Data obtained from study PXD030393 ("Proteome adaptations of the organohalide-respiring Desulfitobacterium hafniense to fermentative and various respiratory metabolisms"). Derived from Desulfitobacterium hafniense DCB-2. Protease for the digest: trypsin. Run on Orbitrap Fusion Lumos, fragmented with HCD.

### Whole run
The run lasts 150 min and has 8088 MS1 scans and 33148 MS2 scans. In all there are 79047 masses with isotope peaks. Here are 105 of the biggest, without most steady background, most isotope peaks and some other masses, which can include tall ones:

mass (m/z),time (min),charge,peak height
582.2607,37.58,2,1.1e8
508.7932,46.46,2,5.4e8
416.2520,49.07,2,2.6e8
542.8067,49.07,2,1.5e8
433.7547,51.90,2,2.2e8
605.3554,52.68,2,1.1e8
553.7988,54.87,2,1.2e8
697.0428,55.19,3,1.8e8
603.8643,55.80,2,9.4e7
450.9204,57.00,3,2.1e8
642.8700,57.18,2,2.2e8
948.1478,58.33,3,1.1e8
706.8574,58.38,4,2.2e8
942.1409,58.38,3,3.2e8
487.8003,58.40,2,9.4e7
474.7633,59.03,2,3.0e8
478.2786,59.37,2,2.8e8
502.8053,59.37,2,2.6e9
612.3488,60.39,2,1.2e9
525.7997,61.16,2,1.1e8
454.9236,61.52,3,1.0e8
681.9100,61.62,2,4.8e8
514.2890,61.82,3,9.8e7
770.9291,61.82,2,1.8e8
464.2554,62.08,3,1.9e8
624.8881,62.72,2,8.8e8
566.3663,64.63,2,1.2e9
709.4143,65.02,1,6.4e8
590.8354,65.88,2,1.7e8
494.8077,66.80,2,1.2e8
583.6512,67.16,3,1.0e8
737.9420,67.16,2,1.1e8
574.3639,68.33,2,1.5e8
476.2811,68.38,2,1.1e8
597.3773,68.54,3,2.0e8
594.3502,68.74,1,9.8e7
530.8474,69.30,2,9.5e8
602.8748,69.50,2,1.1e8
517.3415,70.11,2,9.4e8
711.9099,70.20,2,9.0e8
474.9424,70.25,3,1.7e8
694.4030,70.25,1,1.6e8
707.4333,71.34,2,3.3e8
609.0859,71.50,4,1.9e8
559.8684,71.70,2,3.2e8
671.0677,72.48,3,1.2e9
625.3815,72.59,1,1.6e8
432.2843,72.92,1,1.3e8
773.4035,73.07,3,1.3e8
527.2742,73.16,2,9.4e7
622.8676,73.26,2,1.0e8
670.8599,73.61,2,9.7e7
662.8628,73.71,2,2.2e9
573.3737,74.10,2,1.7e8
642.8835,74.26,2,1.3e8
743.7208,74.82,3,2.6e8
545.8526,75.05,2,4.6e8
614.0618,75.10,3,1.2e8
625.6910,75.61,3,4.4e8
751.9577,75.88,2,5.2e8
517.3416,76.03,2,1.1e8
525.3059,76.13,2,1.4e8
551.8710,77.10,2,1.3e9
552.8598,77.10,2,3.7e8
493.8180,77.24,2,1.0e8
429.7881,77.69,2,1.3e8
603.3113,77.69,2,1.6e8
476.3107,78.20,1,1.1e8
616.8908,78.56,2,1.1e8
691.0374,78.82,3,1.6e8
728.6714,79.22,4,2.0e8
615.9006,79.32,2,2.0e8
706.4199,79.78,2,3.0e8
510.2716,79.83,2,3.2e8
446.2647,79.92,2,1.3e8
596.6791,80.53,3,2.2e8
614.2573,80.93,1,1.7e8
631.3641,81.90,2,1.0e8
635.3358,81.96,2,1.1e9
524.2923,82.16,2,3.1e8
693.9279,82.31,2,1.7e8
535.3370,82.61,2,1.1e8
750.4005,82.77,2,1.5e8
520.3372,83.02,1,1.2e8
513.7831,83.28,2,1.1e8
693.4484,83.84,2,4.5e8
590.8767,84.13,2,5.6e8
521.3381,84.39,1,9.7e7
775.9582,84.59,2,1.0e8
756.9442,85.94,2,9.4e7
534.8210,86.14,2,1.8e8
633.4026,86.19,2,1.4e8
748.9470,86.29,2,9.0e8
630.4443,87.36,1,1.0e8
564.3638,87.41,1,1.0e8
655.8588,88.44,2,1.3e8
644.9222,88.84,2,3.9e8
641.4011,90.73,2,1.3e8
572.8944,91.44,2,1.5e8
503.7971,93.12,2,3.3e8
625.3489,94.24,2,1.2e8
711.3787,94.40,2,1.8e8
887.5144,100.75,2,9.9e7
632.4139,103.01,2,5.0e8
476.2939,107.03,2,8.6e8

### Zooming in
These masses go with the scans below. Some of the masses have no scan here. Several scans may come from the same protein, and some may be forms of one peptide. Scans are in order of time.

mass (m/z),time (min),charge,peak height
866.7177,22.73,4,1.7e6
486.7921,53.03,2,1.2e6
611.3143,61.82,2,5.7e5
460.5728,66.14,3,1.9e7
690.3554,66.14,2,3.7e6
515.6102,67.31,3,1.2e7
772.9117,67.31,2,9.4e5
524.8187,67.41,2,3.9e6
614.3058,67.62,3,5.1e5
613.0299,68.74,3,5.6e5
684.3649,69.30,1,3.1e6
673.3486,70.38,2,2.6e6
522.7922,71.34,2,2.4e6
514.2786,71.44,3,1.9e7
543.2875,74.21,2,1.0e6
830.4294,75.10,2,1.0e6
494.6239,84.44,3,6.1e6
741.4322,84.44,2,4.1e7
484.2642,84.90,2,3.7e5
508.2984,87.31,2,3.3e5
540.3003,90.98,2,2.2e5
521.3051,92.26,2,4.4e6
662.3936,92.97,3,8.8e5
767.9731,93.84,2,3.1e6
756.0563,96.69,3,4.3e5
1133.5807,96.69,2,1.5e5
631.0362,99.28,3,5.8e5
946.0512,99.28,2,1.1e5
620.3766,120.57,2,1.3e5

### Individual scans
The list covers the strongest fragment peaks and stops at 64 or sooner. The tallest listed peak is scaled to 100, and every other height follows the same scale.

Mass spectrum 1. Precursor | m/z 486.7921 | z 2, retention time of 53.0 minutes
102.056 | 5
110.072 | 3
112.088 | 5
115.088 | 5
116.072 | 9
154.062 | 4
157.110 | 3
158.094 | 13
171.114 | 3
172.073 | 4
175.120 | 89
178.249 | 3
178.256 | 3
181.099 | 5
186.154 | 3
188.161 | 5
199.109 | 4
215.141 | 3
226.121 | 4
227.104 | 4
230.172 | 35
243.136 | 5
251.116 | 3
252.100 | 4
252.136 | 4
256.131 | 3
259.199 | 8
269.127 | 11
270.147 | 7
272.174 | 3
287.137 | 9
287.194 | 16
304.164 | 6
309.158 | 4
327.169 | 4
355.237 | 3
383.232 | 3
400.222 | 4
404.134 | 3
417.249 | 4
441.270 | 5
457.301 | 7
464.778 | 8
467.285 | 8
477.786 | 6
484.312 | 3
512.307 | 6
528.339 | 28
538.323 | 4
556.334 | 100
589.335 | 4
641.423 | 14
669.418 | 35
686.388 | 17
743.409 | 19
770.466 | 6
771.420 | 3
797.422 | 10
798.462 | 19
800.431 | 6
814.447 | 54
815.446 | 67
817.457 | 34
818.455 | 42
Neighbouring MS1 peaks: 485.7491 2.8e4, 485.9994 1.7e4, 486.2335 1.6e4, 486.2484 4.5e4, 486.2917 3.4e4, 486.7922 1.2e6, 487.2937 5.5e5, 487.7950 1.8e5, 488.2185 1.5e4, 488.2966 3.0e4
Ion assignments: 175.120 (y1 +R), 304.164 (y2 +E), 417.249 (y3 +I), 589.335 (y5 +TA), 686.388 (y6 +P), 287.194 (b1 +[TMT6plex]-G), 556.334 (b4 +PTA), 669.418 (b5 +I), 798.462 (b6 +E), 157.110 (y1-H2O), 158.094 (y1-NH3), 287.137 (y2-NH3), 400.222 (y3-NH3), 467.285 (b3-H2O), 538.323 (b4-H2O), 259.199 (a1), 457.301 (a3), 528.339 (a4), 641.423 (a5), 770.466 (a6), 477.786 (precursor-H2O²⁺), 171.114 (PT-CO internal), 181.099 (PT-H2O internal), 199.109 (PT internal), 215.141 (IE-CO internal), 243.136 (IE internal), 252.136 (PTA-H2O internal), 270.147 (PTA internal), 383.232 (PTAI internal), 102.056 (imm(E)), 112.088 (imm(R-NH3)), 230.172 (intact tag)
Proposed sequence: [TMT6plex]-GPTAIER (95%)

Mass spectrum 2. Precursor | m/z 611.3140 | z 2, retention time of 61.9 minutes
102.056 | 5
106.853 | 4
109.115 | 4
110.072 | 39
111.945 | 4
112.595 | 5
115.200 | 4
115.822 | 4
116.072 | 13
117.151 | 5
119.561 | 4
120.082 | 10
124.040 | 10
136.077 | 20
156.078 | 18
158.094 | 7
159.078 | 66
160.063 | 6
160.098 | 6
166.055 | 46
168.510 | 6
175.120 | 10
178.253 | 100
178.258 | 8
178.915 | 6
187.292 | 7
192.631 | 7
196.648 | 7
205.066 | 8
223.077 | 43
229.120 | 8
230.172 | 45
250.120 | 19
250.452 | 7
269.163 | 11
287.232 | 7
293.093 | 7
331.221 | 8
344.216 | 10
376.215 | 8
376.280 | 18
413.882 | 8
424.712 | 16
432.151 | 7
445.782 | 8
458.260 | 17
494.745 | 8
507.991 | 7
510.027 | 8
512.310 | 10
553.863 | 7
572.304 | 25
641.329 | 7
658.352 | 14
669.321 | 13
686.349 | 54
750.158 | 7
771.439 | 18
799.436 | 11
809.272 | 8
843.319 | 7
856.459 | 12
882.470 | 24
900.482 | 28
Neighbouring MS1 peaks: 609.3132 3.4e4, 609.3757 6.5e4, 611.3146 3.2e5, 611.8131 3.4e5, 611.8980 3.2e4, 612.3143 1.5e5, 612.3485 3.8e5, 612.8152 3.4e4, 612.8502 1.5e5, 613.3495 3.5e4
Ion assignments: 166.055 (y1 +M[Oxidation]), 223.077 (y2 +G), 344.216 (b1 +[TMT6plex]-N), 458.260 (b2 +N), 572.304 (b3 +N), 686.349 (b4 +N), 799.436 (b5 +L), 900.482 (b6 +T), 102.056 (y1-CH4SO), 159.078 (y2-CH4SO), 205.066 (y2-H2O), 669.321 (b4-NH3), 882.470 (b6-H2O), 658.352 (a4), 771.439 (a5), 230.172 (intact tag)
Proposed sequence: [TMT6plex]-NNNNLTVGM[Oxidation] (99%)

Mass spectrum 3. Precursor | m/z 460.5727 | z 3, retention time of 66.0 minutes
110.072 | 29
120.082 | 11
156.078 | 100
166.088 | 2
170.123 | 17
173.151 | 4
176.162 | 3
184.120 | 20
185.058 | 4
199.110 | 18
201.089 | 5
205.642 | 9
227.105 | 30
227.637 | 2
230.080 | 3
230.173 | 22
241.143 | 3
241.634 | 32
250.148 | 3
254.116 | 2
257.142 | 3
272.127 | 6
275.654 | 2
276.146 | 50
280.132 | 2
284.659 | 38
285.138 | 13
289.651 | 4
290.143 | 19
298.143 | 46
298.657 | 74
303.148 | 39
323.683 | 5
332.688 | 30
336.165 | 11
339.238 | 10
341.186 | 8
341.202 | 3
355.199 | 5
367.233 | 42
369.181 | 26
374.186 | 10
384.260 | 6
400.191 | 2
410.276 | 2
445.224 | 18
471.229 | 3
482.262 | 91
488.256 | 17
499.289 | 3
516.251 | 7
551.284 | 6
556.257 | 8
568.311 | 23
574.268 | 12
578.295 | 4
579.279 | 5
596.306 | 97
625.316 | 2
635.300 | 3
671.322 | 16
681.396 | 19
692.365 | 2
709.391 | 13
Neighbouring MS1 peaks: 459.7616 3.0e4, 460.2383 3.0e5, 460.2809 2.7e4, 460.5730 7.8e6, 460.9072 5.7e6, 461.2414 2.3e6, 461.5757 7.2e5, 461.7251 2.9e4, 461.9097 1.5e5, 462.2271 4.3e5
Ion assignments: 156.078 (y1 +H), 303.148 (y2 +F), 374.186 (y3 +A), 445.224 (y4 +A), 574.268 (y5 +E), 671.322 (y6 +P), 336.165 (y6²⁺), 367.233 (b1 +[TMT6plex]-H), 184.120 (b1²⁺), 482.262 (b2 +D), 241.634 (b2²⁺), 596.306 (b3 +N), 298.657 (b3²⁺), 709.391 (b4 +L), 355.199 (b4²⁺), 285.138 (y2-H2O), 556.257 (y5-H2O), 578.295 (b3-H2O), 579.279 (b3-NH3), 289.651 (b3-H2O²⁺), 290.143 (b3-NH3²⁺), 692.365 (b4-NH3), 339.238 (a1), 568.311 (a3), 681.396 (a4), 199.110 (PE-CO internal), 201.089 (EA internal), 227.105 (PE internal), 230.080 (DN internal), 254.116 (EAA-H2O internal), 272.127 (EAA internal), 280.132 (PEA-H2O internal), 298.143 (PEA internal), 369.181 (PEAA internal), 516.251 (PEAAF internal), 110.072 (imm(H)), 120.082 (imm(F)), 230.173 (intact tag)
Proposed sequence: [TMT6plex]-HDNLPEAAFH (99%)

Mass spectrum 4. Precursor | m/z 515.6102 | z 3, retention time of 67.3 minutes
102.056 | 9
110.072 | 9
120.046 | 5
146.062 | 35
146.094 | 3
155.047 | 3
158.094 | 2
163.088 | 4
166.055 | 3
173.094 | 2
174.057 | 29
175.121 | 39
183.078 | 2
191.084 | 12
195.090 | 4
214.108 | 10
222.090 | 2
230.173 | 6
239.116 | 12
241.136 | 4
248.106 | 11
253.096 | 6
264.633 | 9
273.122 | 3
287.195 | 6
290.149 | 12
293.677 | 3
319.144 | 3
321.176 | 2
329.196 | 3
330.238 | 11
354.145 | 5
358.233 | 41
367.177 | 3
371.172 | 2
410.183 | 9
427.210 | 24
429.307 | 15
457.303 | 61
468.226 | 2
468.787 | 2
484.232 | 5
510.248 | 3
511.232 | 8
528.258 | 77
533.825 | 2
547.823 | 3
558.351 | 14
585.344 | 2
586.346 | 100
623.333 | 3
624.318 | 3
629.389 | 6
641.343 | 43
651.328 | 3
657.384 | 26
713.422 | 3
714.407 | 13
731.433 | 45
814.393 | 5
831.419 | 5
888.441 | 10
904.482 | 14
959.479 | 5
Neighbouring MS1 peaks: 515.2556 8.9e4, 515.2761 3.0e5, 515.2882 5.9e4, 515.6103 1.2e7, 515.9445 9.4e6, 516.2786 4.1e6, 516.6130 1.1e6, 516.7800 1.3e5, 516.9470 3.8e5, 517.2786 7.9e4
Ion assignments: 175.121 (y1 +R), 290.149 (y2 +D), 427.210 (y3 +H), 214.108 (y3²⁺), 528.258 (y4 +T), 264.633 (y4²⁺), 641.343 (y5 +I), 321.176 (y5²⁺), 831.419 (y6 +W[Trp->Kynurenin]), 888.441 (y7 +G), 959.479 (y8 +A), 287.195 (b1 +[TMT6plex]-G), 358.233 (b2 +A), 457.303 (b3 +V), 586.346 (b4 +E), 657.384 (b5 +A), 714.407 (b6 +G), 904.482 (b7 +W[Trp->Kynurenin]), 158.094 (y1-NH3), 273.122 (y2-NH3), 410.183 (y3-NH3), 510.248 (y4-H2O), 511.232 (y4-NH3), 623.333 (y5-H2O), 624.318 (y5-NH3), 814.393 (y6-NH3), 330.238 (a2), 429.307 (a3), 558.351 (a4), 629.389 (a5), 239.116 (TH internal), 248.106 (GW[Trp->Kynurenin] internal), 253.096 (HD internal), 319.144 (AGW[Trp->Kynurenin] internal), 354.145 (THD internal), 102.056 (imm(E)), 110.072 (imm(H)), 230.173 (intact tag)
Proposed sequence: [TMT6plex]-GAVEAGW[Trp->Kynurenin]ITHDR (90%)

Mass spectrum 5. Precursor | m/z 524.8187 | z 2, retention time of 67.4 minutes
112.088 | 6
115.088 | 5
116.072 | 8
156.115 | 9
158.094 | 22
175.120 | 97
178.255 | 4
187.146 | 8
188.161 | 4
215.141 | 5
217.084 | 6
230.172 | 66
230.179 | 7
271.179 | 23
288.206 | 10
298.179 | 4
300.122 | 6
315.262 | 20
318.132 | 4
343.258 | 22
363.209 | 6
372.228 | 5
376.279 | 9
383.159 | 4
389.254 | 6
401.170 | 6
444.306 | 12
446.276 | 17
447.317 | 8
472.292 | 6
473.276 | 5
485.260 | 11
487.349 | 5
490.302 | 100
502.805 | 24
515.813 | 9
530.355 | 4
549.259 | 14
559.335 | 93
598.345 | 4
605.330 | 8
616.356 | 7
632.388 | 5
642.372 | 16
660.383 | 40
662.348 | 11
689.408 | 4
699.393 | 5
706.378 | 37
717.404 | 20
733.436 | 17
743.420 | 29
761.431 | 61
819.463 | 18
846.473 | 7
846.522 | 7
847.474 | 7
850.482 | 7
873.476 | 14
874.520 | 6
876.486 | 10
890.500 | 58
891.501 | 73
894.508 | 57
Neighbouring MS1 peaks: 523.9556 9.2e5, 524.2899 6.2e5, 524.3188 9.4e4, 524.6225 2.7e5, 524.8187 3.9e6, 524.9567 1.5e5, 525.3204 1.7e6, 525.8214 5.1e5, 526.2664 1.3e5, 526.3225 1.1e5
Ion assignments: 175.120 (y1 +R), 288.206 (y2 +L), 389.254 (y3 +T), 490.302 (y4 +T), 605.330 (y5 +D), 706.378 (y6 +T), 343.258 (b1 +[TMT6plex]-I), 444.306 (b2 +T), 559.335 (b3 +D), 660.383 (b4 +T), 761.431 (b5 +T), 874.520 (b6 +L), 158.094 (y1-NH3), 271.179 (y2-NH3), 372.228 (y3-NH3), 472.292 (y4-H2O), 473.276 (y4-NH3), 642.372 (b4-H2O), 743.420 (b5-H2O), 315.262 (a1), 632.388 (a4), 733.436 (a5), 846.522 (a6), 515.813 (precursor-H2O²⁺), 187.146 (TL-CO internal), 215.141 (TL internal), 217.084 (TD internal), 300.122 (TDT-H2O internal), 318.132 (TDT internal), 112.088 (imm(R-NH3)), 230.172 (intact tag)
Proposed sequence: [TMT6plex]-ITDTTLR (90%)

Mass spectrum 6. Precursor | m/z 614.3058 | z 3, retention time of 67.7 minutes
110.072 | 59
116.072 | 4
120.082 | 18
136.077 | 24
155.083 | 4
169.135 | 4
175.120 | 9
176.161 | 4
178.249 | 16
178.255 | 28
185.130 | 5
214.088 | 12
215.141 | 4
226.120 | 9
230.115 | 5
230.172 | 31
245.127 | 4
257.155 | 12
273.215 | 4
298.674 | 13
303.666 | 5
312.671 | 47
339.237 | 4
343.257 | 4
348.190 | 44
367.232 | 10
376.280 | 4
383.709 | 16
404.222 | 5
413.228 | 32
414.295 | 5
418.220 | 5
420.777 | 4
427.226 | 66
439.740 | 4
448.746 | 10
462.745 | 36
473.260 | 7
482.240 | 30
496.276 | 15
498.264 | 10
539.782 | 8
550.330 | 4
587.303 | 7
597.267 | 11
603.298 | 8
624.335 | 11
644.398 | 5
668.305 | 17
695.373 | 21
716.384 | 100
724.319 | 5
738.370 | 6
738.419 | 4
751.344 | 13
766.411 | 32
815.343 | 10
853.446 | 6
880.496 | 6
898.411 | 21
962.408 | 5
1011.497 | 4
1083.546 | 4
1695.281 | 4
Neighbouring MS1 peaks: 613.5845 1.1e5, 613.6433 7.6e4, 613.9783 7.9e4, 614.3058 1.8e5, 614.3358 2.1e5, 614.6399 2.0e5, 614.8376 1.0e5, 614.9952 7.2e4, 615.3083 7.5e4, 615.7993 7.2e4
Ion assignments: 175.120 (y1 +R), 482.240 (y4 +GYS), 597.267 (y5 +D), 668.305 (y6 +A), 815.343 (y7 +M[Oxidation]), 962.408 (y8 +F), 367.232 (b1 +[TMT6plex]-H), 496.276 (b2 +E), 624.335 (b3 +Q), 312.671 (b3²⁺), 695.373 (b4 +A), 348.190 (b4²⁺), 766.411 (b5 +A), 383.709 (b5²⁺), 587.303 (b8²⁺ +IFM[Oxidation]), 245.127 (y2-NH3), 751.344 (y7-CH4SO), 898.411 (y8-CH4SO), 1011.497 (y9-CH4SO), 303.666 (b3-H2O²⁺), 339.237 (a1), 738.419 (a5), 185.130 (AI internal), 110.072 (imm(H)), 120.082 (imm(F)), 136.077 (imm(Y)), 230.172 (intact tag)
Proposed sequence: [TMT6plex]-HEQAAIFM[Oxidation]ADGYSR (99%)

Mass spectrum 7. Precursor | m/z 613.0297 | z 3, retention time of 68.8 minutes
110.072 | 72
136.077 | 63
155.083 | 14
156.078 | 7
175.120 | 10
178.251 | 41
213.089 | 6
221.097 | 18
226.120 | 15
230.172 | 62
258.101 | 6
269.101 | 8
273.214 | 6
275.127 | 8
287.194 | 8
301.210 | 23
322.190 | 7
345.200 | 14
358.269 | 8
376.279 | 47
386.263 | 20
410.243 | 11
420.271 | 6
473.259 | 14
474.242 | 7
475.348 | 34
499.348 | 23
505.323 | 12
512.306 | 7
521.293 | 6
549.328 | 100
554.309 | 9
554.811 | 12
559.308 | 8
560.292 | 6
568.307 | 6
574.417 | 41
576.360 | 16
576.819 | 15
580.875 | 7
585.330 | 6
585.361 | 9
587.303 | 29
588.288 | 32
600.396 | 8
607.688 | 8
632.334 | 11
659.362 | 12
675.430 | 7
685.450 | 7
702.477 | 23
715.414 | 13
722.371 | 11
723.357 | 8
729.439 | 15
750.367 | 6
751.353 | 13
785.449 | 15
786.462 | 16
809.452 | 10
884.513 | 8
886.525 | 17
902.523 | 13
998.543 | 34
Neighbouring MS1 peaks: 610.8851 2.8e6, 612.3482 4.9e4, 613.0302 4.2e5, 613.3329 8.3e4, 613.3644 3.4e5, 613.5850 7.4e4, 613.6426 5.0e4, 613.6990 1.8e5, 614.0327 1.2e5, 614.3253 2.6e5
Ion assignments: 376.279 (y1 +K[TMT6plex]), 475.348 (y2 +V), 574.417 (y3 +V), 702.477 (y4 +Q), 420.271 (y5²⁺ +H), 287.194 (b1 +[TMT6plex]-G), 386.263 (b2 +V), 499.348 (b3 +I), 600.396 (b4 +T), 729.439 (b5 +E), 786.462 (b6 +G), 998.543 (b8 +PD), 568.307 (b9²⁺ +H), 632.334 (b10²⁺ +Q), 685.450 (y4-NH3), 358.269 (a2), 110.072 (imm(H)), 230.172 (intact tag)
Proposed sequence: [TMT6plex]-GVITEGPDHQVVK[TMT6plex] (99%)

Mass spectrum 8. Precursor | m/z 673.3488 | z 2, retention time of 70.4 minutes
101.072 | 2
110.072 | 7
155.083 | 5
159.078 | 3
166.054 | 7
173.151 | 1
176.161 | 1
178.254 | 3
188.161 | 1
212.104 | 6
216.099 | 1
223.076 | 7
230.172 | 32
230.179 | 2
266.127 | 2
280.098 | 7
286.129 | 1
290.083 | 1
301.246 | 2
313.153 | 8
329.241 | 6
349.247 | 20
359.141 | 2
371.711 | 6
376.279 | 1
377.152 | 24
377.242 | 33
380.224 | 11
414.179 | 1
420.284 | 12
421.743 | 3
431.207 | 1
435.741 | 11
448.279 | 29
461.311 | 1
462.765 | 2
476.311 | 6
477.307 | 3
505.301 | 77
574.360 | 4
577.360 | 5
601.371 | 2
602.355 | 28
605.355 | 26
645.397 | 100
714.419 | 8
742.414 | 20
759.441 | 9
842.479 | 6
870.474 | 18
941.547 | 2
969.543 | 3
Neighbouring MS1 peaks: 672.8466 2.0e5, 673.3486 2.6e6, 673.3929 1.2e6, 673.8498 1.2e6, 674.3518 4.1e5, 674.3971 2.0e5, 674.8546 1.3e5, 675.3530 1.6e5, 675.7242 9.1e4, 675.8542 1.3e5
Ion assignments: 166.054 (y1 +M[Oxidation]), 223.076 (y2 +G), 280.098 (y3 +G), 377.152 (y4 +P), 329.241 (b1 +[TMT6plex]-V), 476.311 (b2 +F), 605.355 (b3 +E), 742.414 (b4 +H), 870.474 (b5 +Q), 435.741 (b5²⁺), 969.543 (b6 +V), 159.078 (y2-CH4SO), 216.099 (y3-CH4SO), 313.153 (y4-CH4SO), 359.141 (y4-H2O), 301.246 (a1), 577.360 (a3), 714.419 (a4), 842.479 (a5), 941.547 (a6), 212.104 (PGG internal), 414.179 (FEH internal), 101.072 (imm(Q)), 110.072 (imm(H)), 230.172 (intact tag)
Proposed sequence: [TMT6plex]-VFEHQVPGGM[Oxidation] (98%)

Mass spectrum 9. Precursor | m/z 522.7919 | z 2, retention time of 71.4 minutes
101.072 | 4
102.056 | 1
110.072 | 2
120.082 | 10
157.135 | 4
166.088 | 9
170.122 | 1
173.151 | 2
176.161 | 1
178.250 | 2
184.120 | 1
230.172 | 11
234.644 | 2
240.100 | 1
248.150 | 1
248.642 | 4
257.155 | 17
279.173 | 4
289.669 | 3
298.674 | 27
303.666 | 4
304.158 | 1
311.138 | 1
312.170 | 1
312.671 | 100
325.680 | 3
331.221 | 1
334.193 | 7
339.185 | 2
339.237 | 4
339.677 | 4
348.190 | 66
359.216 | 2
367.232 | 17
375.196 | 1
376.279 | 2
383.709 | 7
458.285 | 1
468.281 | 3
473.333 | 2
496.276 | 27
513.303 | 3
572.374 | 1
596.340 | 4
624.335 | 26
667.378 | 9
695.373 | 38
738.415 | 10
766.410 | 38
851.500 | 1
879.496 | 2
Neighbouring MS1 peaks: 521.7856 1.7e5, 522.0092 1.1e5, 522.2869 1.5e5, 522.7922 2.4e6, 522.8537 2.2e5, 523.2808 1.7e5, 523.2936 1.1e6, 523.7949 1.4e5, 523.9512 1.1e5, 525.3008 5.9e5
Compared with scan 6, this peptide measures about 796.33 Da lighter. Shared peaks include scan 6's b1, b2, b3, b4, b4²⁺, b5 and b5²⁺. Moved by the same mass: that scan's y8 to 166.088 (y1 here).
Ion assignments: 166.088 (y1 +F), 279.173 (y2 +I), 367.232 (b1 +[TMT6plex]-H), 496.276 (b2 +E), 624.335 (b3 +Q), 695.373 (b4 +A), 348.190 (b4²⁺), 766.410 (b5 +A), 383.709 (b5²⁺), 879.496 (b6 +I), 339.185 (b4-H2O²⁺), 339.677 (b4-NH3²⁺), 375.196 (b5-NH3²⁺), 339.237 (a1), 468.281 (a2), 596.340 (a3), 667.378 (a4), 738.415 (a5), 851.500 (a6), 101.072 (imm(Q)), 102.056 (imm(E)), 110.072 (imm(H)), 120.082 (imm(F)), 230.172 (intact tag)
Proposed sequence: [TMT6plex]-HEQAAIF (99%)

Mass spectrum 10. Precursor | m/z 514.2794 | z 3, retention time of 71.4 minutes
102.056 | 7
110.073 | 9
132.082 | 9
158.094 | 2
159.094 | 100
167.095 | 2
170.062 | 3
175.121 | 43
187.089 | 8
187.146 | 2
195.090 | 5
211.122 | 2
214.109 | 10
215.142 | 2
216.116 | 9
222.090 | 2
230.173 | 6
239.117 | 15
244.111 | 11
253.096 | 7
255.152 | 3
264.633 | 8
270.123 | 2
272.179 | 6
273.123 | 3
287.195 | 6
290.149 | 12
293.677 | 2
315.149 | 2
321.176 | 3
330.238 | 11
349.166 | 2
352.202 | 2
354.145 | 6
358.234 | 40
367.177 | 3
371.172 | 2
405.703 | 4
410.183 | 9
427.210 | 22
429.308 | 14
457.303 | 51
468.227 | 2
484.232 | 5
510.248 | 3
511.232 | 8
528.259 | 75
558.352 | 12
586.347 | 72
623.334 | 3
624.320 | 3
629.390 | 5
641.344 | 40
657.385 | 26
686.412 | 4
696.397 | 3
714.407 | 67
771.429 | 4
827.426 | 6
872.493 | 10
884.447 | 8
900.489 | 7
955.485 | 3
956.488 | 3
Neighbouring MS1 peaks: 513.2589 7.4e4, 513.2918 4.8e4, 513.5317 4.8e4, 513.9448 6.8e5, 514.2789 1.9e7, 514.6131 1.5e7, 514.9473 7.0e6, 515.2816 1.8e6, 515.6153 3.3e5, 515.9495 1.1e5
Relative to scan 4, this peptide measures about 3.99 Da lighter. Shared peaks include that scan's y1, y2, y3, y3²⁺, y4, y4²⁺, y5 and y5²⁺. Moved by the same mass: that scan's b7 to 900.489, y6 to 827.426, y7 to 884.447, y8 to 955.485.
Ion assignments: 175.121 (y1 +R), 290.149 (y2 +D), 427.210 (y3 +H), 214.109 (y3²⁺), 528.259 (y4 +T), 264.633 (y4²⁺), 641.344 (y5 +I), 321.176 (y5²⁺), 827.426 (y6 +W), 884.447 (y7 +G), 955.485 (y8 +A), 287.195 (b1 +[TMT6plex]-G), 358.234 (b2 +A), 457.303 (b3 +V), 586.347 (b4 +E), 657.385 (b5 +A), 714.407 (b6 +G), 900.489 (b7 +W), 158.094 (y1-NH3), 273.123 (y2-NH3), 410.183 (y3-NH3), 510.248 (y4-H2O), 511.232 (y4-NH3), 623.334 (y5-H2O), 624.320 (y5-NH3), 405.703 (y6-NH3²⁺), 696.397 (b6-H2O), 330.238 (a2), 429.308 (a3), 558.352 (a4), 629.390 (a5), 686.412 (a6), 872.493 (a7), 187.146 (IT-CO internal), 211.122 (TH-CO internal), 215.142 (IT internal), 216.116 (GW-CO internal), 239.117 (TH internal), 244.111 (GW internal), 253.096 (HD internal), 315.149 (AGW internal), 352.202 (ITH internal), 354.145 (THD internal), 102.056 (imm(E)), 110.073 (imm(H)), 159.094 (imm(W)), 230.173 (intact tag), 956.488 (y8 13C)
Proposed sequence: [TMT6plex]-GAVEAGWITHDR (99%)

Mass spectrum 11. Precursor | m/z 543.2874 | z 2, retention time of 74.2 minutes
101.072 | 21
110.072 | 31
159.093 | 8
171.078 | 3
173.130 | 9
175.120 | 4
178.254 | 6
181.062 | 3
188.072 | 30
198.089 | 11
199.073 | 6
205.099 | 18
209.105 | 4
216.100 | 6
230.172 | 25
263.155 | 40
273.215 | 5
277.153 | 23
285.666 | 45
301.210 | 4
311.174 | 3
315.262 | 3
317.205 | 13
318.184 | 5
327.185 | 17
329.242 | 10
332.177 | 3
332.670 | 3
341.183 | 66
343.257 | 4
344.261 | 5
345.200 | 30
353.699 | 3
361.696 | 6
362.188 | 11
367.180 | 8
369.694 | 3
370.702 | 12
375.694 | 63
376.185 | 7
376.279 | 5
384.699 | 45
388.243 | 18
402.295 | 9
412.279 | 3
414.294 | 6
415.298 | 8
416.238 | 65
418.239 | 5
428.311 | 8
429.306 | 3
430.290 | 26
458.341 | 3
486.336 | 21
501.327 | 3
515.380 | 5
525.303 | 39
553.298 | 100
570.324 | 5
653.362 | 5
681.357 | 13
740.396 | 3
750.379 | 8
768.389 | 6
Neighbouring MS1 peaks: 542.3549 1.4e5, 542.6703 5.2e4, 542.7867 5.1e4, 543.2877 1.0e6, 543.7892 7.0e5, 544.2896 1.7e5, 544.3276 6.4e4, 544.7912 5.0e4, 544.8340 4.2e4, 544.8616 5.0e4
Ion assignments: 205.099 (y1 +W), 318.184 (y2 +L), 345.200 (b1 +[TMT6plex]-D), 416.238 (b2 +A), 553.298 (b3 +H), 681.357 (b4 +Q), 341.183 (b4²⁺), 768.389 (b5 +S), 384.699 (b5²⁺), 362.188 (y6-H2O²⁺), 332.177 (b4-H2O²⁺), 332.670 (b4-NH3²⁺), 750.379 (b5-H2O), 375.694 (b5-H2O²⁺), 376.185 (b5-NH3²⁺), 317.205 (a1), 388.243 (a2), 525.303 (a3), 653.362 (a4), 740.396 (a5), 198.089 (QS-H2O internal), 209.105 (AH internal), 216.100 (QS internal), 101.072 (imm(Q)), 110.072 (imm(H)), 159.093 (imm(W)), 230.172 (intact tag)
Proposed sequence: [TMT6plex]-DAHQSLW (95%)

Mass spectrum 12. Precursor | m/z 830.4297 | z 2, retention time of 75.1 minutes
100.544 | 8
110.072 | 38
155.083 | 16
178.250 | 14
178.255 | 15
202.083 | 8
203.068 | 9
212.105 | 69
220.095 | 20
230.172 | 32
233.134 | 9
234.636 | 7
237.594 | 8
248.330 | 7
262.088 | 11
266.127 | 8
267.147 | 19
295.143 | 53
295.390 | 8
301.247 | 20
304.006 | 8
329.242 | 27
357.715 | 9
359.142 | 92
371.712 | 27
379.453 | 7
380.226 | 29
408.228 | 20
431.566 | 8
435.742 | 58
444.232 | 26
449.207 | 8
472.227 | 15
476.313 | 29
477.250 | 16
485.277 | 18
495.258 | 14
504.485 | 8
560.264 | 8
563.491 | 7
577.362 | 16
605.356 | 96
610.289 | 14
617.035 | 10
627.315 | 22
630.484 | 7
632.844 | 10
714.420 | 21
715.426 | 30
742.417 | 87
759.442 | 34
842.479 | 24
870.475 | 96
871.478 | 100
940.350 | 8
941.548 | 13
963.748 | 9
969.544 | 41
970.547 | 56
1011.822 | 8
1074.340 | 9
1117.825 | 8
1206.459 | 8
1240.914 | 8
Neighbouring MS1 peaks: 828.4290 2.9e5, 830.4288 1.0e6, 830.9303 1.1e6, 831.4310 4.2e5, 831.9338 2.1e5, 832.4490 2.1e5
Compared with scan 8, this peptide measures about 314.16 Da heavier. Shared peaks include that scan's b1, b2, b3, b4, b5 and b6.
Ion assignments: 220.095 (y2 +SN), 329.242 (b1 +[TMT6plex]-V), 476.313 (b2 +F), 605.356 (b3 +E), 742.417 (b4 +H), 870.475 (b5 +Q), 969.544 (b6 +V), 485.277 (b6²⁺), 202.083 (y2-H2O), 203.068 (y2-NH3), 301.247 (a1), 577.362 (a3), 714.420 (a4), 842.479 (a5), 941.548 (a6), 359.142 (P[Oxidation]GGM internal), 472.227 (P[Oxidation]GGMI internal), 110.072 (imm(H)), 230.172 (intact tag), 871.478 (b5 13C)
Proposed sequence: [TMT6plex]-VFEHQVP[Oxidation]GGMISN (60%); alternatively [TMT6plex]-VFEHQVPGGM[Oxidation]ISN (40%)

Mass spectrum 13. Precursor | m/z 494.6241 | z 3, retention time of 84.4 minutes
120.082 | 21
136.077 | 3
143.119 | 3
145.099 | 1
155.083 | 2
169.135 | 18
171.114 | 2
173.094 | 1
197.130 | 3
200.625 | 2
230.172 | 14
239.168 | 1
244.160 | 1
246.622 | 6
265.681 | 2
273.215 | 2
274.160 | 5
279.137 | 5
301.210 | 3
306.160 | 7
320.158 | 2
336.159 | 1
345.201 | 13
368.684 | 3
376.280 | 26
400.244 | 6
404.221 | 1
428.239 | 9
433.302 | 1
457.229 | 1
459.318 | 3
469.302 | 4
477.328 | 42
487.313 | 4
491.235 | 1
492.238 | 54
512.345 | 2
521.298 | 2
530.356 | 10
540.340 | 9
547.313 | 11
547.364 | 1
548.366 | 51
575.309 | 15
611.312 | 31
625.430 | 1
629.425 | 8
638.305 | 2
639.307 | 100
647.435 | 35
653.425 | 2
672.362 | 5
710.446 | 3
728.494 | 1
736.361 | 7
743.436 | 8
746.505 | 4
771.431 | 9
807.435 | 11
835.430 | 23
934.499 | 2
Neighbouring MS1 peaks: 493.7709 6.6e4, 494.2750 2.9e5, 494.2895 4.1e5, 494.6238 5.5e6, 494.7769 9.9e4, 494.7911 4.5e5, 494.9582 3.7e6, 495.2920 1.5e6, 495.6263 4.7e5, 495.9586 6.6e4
Ion assignments: 376.280 (y1 +K[TMT6plex]), 477.328 (y2 +T), 239.168 (y2²⁺), 548.366 (y3 +A), 647.435 (y4 +V), 746.505 (y5 +V), 345.201 (b1 +[TMT6plex]-D), 492.238 (b2 +M[Oxidation]), 639.307 (b3 +F), 736.361 (b4 +P), 835.430 (b5 +V), 934.499 (b6 +V), 459.318 (y2-H2O), 530.356 (y3-H2O), 265.681 (y3-H2O²⁺), 629.425 (y4-H2O), 728.494 (y5-H2O), 428.239 (b2-CH4SO), 575.309 (b3-CH4SO), 672.362 (b4-CH4SO), 771.431 (b5-CH4SO), 611.312 (a3), 807.435 (a5), 143.119 (VA-CO internal), 145.099 (AT-CO internal), 155.083 (AT-H2O internal), 169.135 (PV-CO internal), 171.114 (VA internal), 173.094 (AT internal), 197.130 (PV internal), 491.235 (M[Oxidation]FPV internal), 120.082 (imm(F)), 230.172 (intact tag)
Proposed sequence: [TMT6plex]-DM[Oxidation]FPVVATK[TMT6plex] (99%)

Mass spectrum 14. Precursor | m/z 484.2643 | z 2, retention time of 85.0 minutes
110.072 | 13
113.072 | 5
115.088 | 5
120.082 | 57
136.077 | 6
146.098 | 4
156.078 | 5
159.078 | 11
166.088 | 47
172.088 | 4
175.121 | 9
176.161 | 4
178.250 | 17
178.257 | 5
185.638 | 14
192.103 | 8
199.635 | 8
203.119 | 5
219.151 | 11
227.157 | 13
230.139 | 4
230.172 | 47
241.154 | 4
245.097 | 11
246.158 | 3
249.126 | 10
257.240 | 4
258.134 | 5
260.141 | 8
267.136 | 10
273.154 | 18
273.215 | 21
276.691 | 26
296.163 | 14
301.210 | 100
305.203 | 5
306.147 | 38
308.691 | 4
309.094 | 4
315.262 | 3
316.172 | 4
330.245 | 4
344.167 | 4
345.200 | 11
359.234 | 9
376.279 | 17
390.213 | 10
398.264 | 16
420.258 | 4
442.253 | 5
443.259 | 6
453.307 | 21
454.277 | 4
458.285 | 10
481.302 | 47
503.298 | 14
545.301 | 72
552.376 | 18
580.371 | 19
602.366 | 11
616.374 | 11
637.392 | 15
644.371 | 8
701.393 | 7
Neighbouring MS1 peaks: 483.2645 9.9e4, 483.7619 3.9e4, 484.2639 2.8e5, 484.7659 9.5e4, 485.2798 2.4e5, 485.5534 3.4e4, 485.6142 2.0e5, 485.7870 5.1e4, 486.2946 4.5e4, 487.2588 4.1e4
Ion assignments: 166.088 (y1 +F), 267.136 (y2 +T), 301.210 (b1 +[TMT6plex]-A), 398.264 (b2 +P), 545.301 (b3 +M[Oxidation]), 644.371 (b4 +V), 701.393 (b5 +G), 249.126 (y2-H2O), 306.147 (y3-H2O), 481.302 (b3-CH4SO), 580.371 (b4-CH4SO), 637.392 (b5-CH4SO), 273.215 (a1), 616.374 (a4), 159.078 (GT internal), 245.097 (PM[Oxidation] internal), 344.167 (PM[Oxidation]V internal), 120.082 (imm(F)), 230.172 (intact tag)
Proposed sequence: [TMT6plex]-APM[Oxidation]VGTF (99%)

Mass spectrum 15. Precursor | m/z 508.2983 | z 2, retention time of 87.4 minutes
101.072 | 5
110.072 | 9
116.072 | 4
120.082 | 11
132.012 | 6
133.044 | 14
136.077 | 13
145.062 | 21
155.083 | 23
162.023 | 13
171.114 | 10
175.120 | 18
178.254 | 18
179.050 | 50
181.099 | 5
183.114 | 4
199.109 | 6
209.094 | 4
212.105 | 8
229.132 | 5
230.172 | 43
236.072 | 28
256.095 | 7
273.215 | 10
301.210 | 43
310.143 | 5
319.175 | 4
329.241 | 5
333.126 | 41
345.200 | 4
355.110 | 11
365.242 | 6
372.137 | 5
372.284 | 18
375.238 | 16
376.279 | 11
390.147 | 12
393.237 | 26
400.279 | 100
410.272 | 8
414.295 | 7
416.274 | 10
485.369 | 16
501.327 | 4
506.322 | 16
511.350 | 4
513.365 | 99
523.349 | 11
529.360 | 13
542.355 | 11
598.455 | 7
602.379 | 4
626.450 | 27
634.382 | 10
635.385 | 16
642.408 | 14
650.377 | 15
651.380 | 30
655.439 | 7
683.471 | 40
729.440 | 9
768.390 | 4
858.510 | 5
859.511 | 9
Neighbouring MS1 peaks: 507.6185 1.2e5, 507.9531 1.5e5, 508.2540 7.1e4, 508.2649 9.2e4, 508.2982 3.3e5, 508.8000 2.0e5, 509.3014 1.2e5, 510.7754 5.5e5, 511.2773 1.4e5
Ion assignments: 179.050 (y1 +C[Carbamidomethyl]), 236.072 (y2 +G), 333.126 (y3 +P), 390.147 (y4 +G), 301.210 (b1 +[TMT6plex]-A), 400.279 (b2 +V), 513.365 (b3 +I), 626.450 (b4 +I), 683.471 (b5 +G), 372.137 (y4-H2O), 273.215 (a1), 372.284 (a2), 485.369 (a3), 598.455 (a4), 155.083 (GP internal), 171.114 (IG internal), 212.105 (GPG internal), 133.044 (imm(C(cam))), 230.172 (intact tag)
Proposed sequence: [TMT6plex]-AVIIGPGC[Carbamidomethyl] (99%)

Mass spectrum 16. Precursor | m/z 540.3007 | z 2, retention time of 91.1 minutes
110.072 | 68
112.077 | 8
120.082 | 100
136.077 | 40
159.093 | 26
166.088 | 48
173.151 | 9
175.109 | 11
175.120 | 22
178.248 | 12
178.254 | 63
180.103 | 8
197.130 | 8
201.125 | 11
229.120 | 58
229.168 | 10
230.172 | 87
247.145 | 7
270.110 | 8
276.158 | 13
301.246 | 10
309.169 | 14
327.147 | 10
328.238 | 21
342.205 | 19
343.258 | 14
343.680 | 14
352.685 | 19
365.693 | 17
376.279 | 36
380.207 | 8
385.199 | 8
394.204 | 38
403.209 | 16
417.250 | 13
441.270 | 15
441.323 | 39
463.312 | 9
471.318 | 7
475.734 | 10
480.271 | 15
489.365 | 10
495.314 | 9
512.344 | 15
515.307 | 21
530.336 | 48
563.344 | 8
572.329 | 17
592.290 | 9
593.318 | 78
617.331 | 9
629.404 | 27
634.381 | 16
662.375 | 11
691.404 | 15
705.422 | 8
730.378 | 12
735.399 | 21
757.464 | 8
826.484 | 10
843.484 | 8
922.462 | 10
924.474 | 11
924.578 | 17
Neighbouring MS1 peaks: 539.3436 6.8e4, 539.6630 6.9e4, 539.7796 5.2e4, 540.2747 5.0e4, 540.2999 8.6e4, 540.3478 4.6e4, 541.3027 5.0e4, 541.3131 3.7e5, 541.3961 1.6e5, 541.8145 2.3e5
Ion assignments: 175.120 (y1 +R), 735.399 (y6), 515.307 (b3 +[TMT6plex]-DGL), 572.329 (b4 +G), 120.082 (imm(F)), 159.093 (imm(W)), 230.172 (intact tag)
Proposed sequence: [TMT6plex]-DGLGFWR (40%)

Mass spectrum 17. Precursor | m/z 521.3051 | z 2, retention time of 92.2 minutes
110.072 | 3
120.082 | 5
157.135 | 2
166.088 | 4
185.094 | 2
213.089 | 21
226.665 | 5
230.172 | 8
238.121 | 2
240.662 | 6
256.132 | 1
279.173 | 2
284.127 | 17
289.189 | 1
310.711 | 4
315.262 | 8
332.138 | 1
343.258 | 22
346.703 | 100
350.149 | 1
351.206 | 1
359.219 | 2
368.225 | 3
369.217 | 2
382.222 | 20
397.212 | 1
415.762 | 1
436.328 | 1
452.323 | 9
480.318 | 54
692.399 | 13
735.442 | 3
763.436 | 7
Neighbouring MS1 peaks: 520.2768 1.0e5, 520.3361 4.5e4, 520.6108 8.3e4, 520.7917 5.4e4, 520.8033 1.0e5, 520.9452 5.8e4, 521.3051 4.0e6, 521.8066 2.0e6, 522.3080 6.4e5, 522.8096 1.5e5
Ion assignments: 166.088 (y1 +F), 279.173 (y2 +L), 343.258 (b1 +[TMT6plex]-I), 480.318 (b2 +H), 692.399 (b4 +PD), 346.703 (b4²⁺), 763.436 (b5 +A), 382.222 (b5²⁺), 315.262 (a1), 452.323 (a2), 735.442 (a5), 185.094 (PD-CO internal), 213.089 (PD internal), 284.127 (PDA internal), 350.149 (HPD internal), 397.212 (PDAL internal), 110.072 (imm(H)), 120.082 (imm(F)), 230.172 (intact tag)
Proposed sequence: [TMT6plex]-IHPDALF (95%)

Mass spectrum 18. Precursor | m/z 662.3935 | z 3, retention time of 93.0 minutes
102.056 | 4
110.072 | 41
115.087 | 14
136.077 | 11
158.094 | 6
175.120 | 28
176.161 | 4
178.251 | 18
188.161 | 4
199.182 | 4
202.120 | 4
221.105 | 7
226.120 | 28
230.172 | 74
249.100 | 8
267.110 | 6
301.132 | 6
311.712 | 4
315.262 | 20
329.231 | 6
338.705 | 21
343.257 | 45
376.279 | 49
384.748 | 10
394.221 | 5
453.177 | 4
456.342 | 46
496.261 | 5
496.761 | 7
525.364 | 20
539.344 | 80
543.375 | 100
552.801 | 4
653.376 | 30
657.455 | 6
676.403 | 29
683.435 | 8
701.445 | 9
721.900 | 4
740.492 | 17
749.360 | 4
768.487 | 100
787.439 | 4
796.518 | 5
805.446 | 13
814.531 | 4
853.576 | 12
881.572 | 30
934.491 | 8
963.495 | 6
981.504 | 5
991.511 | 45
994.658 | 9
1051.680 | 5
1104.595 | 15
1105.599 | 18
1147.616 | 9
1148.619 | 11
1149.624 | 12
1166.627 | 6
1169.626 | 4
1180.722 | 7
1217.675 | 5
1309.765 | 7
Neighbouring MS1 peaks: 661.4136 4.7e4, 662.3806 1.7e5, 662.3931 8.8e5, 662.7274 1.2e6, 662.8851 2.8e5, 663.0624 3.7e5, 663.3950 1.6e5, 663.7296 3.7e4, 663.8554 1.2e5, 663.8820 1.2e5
Ion assignments: 376.279 (y1 +K[TMT6plex]), 539.344 (y2 +Y), 676.403 (y3 +H), 338.705 (y3²⁺), 805.446 (y4 +E), 934.491 (y5 +E), 991.511 (y6 +G), 496.261 (y6²⁺), 1104.595 (y7 +L), 552.801 (y7²⁺), 1217.675 (y8 +I), 721.900 (y10²⁺ +PQ), 343.257 (b1 +[TMT6plex]-I), 456.342 (b2 +L), 543.375 (b3 +S), 768.487 (b5 +PQ), 881.572 (b6 +I), 994.658 (b7 +L), 1051.680 (b8 +G), 1180.722 (b9 +E), 1309.765 (b10 +E), 787.439 (y4-H2O), 394.221 (y4-H2O²⁺), 525.364 (b3-H2O), 315.262 (a1), 740.492 (a5), 853.576 (a6), 226.120 (PQ internal), 249.100 (EH-H2O internal), 267.110 (EH internal), 301.132 (HY internal), 453.177 (GEEH internal), 102.056 (imm(E)), 110.072 (imm(H)), 136.077 (imm(Y)), 230.172 (intact tag), 496.761 (y6²⁺ 13C), 1105.599 (y7 13C)
Proposed sequence: [TMT6plex]-ILSPQILGEEHYK[TMT6plex] (50%); alternatively [TMT6plex]-ILSPQIIGEEHYK[TMT6plex] (50%)

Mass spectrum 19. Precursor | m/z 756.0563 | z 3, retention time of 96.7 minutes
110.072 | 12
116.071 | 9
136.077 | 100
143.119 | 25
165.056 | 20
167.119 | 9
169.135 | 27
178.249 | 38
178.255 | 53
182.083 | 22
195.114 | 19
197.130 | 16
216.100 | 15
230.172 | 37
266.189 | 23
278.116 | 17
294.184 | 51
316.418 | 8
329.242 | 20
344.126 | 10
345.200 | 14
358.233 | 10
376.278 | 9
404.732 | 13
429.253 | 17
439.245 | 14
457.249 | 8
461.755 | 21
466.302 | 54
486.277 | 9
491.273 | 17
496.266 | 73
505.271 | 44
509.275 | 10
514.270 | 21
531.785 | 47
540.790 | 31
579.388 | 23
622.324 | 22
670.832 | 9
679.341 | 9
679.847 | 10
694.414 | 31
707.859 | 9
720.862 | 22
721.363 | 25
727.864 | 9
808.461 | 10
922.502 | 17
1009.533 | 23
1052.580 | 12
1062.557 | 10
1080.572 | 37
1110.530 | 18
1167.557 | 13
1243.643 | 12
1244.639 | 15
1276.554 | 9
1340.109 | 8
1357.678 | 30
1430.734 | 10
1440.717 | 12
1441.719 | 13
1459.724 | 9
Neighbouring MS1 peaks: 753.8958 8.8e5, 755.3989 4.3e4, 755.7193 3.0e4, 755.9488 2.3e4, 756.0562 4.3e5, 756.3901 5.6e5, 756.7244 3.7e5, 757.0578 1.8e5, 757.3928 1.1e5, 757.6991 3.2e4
Ion assignments: 182.083 (y1 +Y), 329.242 (b1 +[TMT6plex]-V), 466.302 (b2 +H), 579.388 (b3 +L), 694.414 (b4 +D), 808.461 (b5 +N), 404.732 (b5²⁺), 922.502 (b6 +N), 461.755 (b6²⁺), 1009.533 (b7 +S), 505.271 (b7²⁺), 1080.572 (b8 +A), 540.790 (b8²⁺), 1243.643 (b9 +Y), 622.324 (b9²⁺), 1357.678 (b10 +N), 679.341 (b10²⁺), 496.266 (b7-H2O²⁺), 1062.557 (b8-H2O), 531.785 (b8-H2O²⁺), 670.832 (b10-NH3²⁺), 1440.717 (b11-H2O), 720.862 (b11-H2O²⁺), 721.363 (b11-NH3²⁺), 1052.580 (a8), 167.119 (PP-CO internal), 169.135 (PV-CO internal), 195.114 (PP internal), 197.130 (PV internal), 216.100 (NT internal), 278.116 (YN internal), 294.184 (PPV internal), 457.249 (PPVY internal), 514.270 (PPVYG internal), 110.072 (imm(H)), 136.077 (imm(Y)), 230.172 (intact tag), 679.847 (b10²⁺ 13C), 1244.639 (b9 13C), 1441.719 (b11-H2O 13C)
Proposed sequence: [TMT6plex]-VHLDNNSAYNTPPVYGIY (99%)

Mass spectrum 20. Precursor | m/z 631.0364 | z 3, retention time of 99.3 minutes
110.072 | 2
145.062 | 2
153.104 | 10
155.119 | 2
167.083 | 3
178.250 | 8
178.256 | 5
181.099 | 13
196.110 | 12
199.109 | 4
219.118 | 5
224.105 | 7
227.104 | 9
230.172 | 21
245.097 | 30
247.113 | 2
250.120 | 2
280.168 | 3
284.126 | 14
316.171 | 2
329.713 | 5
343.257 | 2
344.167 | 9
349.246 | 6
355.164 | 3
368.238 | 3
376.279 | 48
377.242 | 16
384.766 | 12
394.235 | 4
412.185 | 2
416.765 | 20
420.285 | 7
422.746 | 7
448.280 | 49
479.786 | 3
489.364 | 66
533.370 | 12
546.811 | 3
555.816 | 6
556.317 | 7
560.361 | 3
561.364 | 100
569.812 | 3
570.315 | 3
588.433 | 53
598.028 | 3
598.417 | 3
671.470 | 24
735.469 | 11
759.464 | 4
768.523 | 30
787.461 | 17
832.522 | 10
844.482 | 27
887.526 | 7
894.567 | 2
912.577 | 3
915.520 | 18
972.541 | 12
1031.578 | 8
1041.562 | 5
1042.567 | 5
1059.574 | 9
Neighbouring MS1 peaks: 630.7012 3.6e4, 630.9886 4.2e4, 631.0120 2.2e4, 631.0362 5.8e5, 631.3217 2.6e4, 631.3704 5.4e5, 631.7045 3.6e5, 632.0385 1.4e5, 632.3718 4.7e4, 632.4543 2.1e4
Ion assignments: 376.279 (y1 +K[TMT6plex]), 489.364 (y2 +L), 588.433 (y3 +V), 735.469 (y4 +M[Oxidation]), 368.238 (y4²⁺), 832.522 (y5 +P), 416.765 (y5²⁺), 377.242 (b1 +[TMT6plex]-F), 448.280 (b2 +A), 561.364 (b3 +L), 787.461 (b5 +PE), 844.482 (b6 +G), 915.520 (b7 +A), 972.541 (b8 +G), 1059.574 (b9 +S), 671.470 (y4-CH4SO), 768.523 (y5-CH4SO), 384.766 (y5-CH4SO²⁺), 912.577 (y7-CH4SO), 479.786 (y7-H2O²⁺), 1041.562 (b9-H2O), 349.246 (a1), 420.285 (a2), 533.370 (a3), 759.464 (a5), 887.526 (a7), 1031.578 (a9), 145.062 (GS internal), 199.109 (PE-CO internal), 219.118 (M[Oxidation]V-CO internal), 227.104 (PE internal), 245.097 (PM[Oxidation] internal), 247.113 (M[Oxidation]V internal), 284.126 (PEG internal), 344.167 (PM[Oxidation]V internal), 355.164 (PEGA internal), 412.185 (PEGAG internal), 230.172 (intact tag), 1042.567 (b9-H2O 13C)
Proposed sequence: [TMT6plex]-FALPEGAGSPM[Oxidation]VLK[TMT6plex] (99%)

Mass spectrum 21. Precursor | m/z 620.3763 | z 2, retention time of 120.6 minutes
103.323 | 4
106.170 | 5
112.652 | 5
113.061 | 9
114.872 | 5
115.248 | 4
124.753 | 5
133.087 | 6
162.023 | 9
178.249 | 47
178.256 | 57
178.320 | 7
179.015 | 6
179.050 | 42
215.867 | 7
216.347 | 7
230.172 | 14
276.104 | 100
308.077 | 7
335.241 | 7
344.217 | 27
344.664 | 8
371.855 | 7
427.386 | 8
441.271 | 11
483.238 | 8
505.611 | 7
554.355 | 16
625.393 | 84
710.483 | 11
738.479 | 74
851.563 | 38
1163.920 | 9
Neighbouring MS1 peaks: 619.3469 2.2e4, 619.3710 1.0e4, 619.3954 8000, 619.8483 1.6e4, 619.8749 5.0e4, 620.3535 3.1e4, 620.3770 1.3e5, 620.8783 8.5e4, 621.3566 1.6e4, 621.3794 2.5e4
Ion assignments: 179.050 (y1 +C[Carbamidomethyl]), 276.104 (y2 +P), 344.217 (b1 +[TMT6plex]-N), 441.271 (b2 +P), 554.355 (b3 +I), 625.393 (b4 +A), 738.479 (b5 +I), 851.563 (b6 +I), 710.483 (a5), 230.172 (intact tag)
Proposed sequence: [TMT6plex]-NPIAIIIPC[Carbamidomethyl] (99%)

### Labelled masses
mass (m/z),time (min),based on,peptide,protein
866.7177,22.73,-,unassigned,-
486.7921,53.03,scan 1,[TMT6plex]-GPTAIER,Acriflavin resistance protein (B8FWM3)
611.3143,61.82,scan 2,[TMT6plex]-NNNNLTVGM[Oxidation],Peptidoglycan-binding LysM (B8FS48)
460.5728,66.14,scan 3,[TMT6plex]-HDNLPEAAFH,atpD
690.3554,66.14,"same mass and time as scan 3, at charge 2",[TMT6plex]-HDNLPEAAFH,atpD
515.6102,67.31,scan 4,[TMT6plex]-GAVEAGW[Trp->Kynurenin]ITHDR,Electron transfer flavoprotein alpha/beta-subunit (B8FX80)
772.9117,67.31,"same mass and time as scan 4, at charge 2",[TMT6plex]-GAVEAGW[Trp->Kynurenin]ITHDR,Electron transfer flavoprotein alpha/beta-subunit (B8FX80)
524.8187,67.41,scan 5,[TMT6plex]-ITDTTLR,"Acetyl-CoA carboxylase, biotin carboxyl carrier protein (B8FQ65)"
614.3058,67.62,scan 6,[TMT6plex]-HEQAAIFM[Oxidation]ADGYSR,Acetolactate synthase (B8G118)
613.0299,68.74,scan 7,[TMT6plex]-GVITEGPDHQVVK[TMT6plex],4Fe-4S ferredoxin iron-sulfur binding domain protein (B8FX58)
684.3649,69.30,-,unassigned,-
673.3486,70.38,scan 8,[TMT6plex]-VFEHQVPGGM[Oxidation],"Acetyl-CoA carboxylase, biotin carboxyl carrier protein (B8FQ65)"
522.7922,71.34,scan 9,[TMT6plex]-HEQAAIF,Acetolactate synthase (B8G118)
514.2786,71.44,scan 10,[TMT6plex]-GAVEAGWITHDR,Electron transfer flavoprotein alpha/beta-subunit (B8FX80)
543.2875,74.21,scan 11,[TMT6plex]-DAHQSLW,"Acetyl-CoA carboxylase, biotin carboxyl carrier protein (B8FQ65)"
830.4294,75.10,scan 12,[TMT6plex]-VFEHQVP[Oxidation]GGMISN (site uncertain),"Acetyl-CoA carboxylase, biotin carboxyl carrier protein (B8FQ65)"
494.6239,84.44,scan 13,[TMT6plex]-DM[Oxidation]FPVVATK[TMT6plex],Electron transfer flavoprotein alpha/beta-subunit (B8FX80)
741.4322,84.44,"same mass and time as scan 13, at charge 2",[TMT6plex]-DM[Oxidation]FPVVATK[TMT6plex],Electron transfer flavoprotein alpha/beta-subunit (B8FX80)
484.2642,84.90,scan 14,[TMT6plex]-APM[Oxidation]VGTF,"Acetyl-CoA carboxylase, biotin carboxyl carrier protein (B8FQ65)"
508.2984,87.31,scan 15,[TMT6plex]-AVIIGPGC[Carbamidomethyl],Electron transfer flavoprotein alpha/beta-subunit (B8FX80)
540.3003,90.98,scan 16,[TMT6plex]-DGLGFWR (only a guess),"Methylated-DNA--protein-cysteine methyltransferase (B8G271), if the peptide is right"
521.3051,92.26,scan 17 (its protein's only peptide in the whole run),[TMT6plex]-IHPDALF,Uroporphyrinogen-III decarboxylase-like protein (B8FS23) (rests on one peptide)
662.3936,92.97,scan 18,[TMT6plex]-ILSPQILGEEHYK[TMT6plex] (I or L uncertain),atpD
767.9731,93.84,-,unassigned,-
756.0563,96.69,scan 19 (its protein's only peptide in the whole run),[TMT6plex]-VHLDNNSAYNTPPVYGIY,serC (rests on one peptide)
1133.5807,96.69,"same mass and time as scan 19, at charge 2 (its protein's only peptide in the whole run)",[TMT6plex]-VHLDNNSAYNTPPVYGIY,serC (rests on one peptide)
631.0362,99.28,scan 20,[TMT6plex]-FALPEGAGSPM[Oxidation]VLK[TMT6plex],Acriflavin resistance protein (B8FWM3)
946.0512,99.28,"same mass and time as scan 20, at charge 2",[TMT6plex]-FALPEGAGSPM[Oxidation]VLK[TMT6plex],Acriflavin resistance protein (B8FWM3)
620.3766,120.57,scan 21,[TMT6plex]-NPIAIIIPC[Carbamidomethyl],Methylated-DNA--protein-cysteine methyltransferase (B8G271)

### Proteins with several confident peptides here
- Scans 1 and 20: 2 peptides of Acriflavin resistance protein (Dhaf_4520, B8FWM3). These scans cover residues 117-130 and 801-807 of its 1043 residues.
- Scans 3 and 18: 2 peptides of ATP synthase subunit beta (atpD, B8FZ34). These scans cover residues 347-359 and 439-448 of its 465 residues.
- Scans 4, 10, 13 and 15: 3 peptides of Electron transfer flavoprotein alpha/beta-subunit (Dhaf_2775, B8FX80). These scans cover residues 2-9, 197-205 and 338-349 of its 428 residues.
- Scans 5, 8, 11, 12 and 14: 5 peptides of Acetyl-CoA carboxylase, biotin carboxyl carrier protein (Dhaf_3508, B8FQ65). These scans cover residues 6-19, 291-303 and 550-556 of its 621 residues.
- Scans 6 and 9: 2 peptides of Acetolactate synthase (Dhaf_1175, B8G118). These scans cover residues 69-82 of its 591 residues.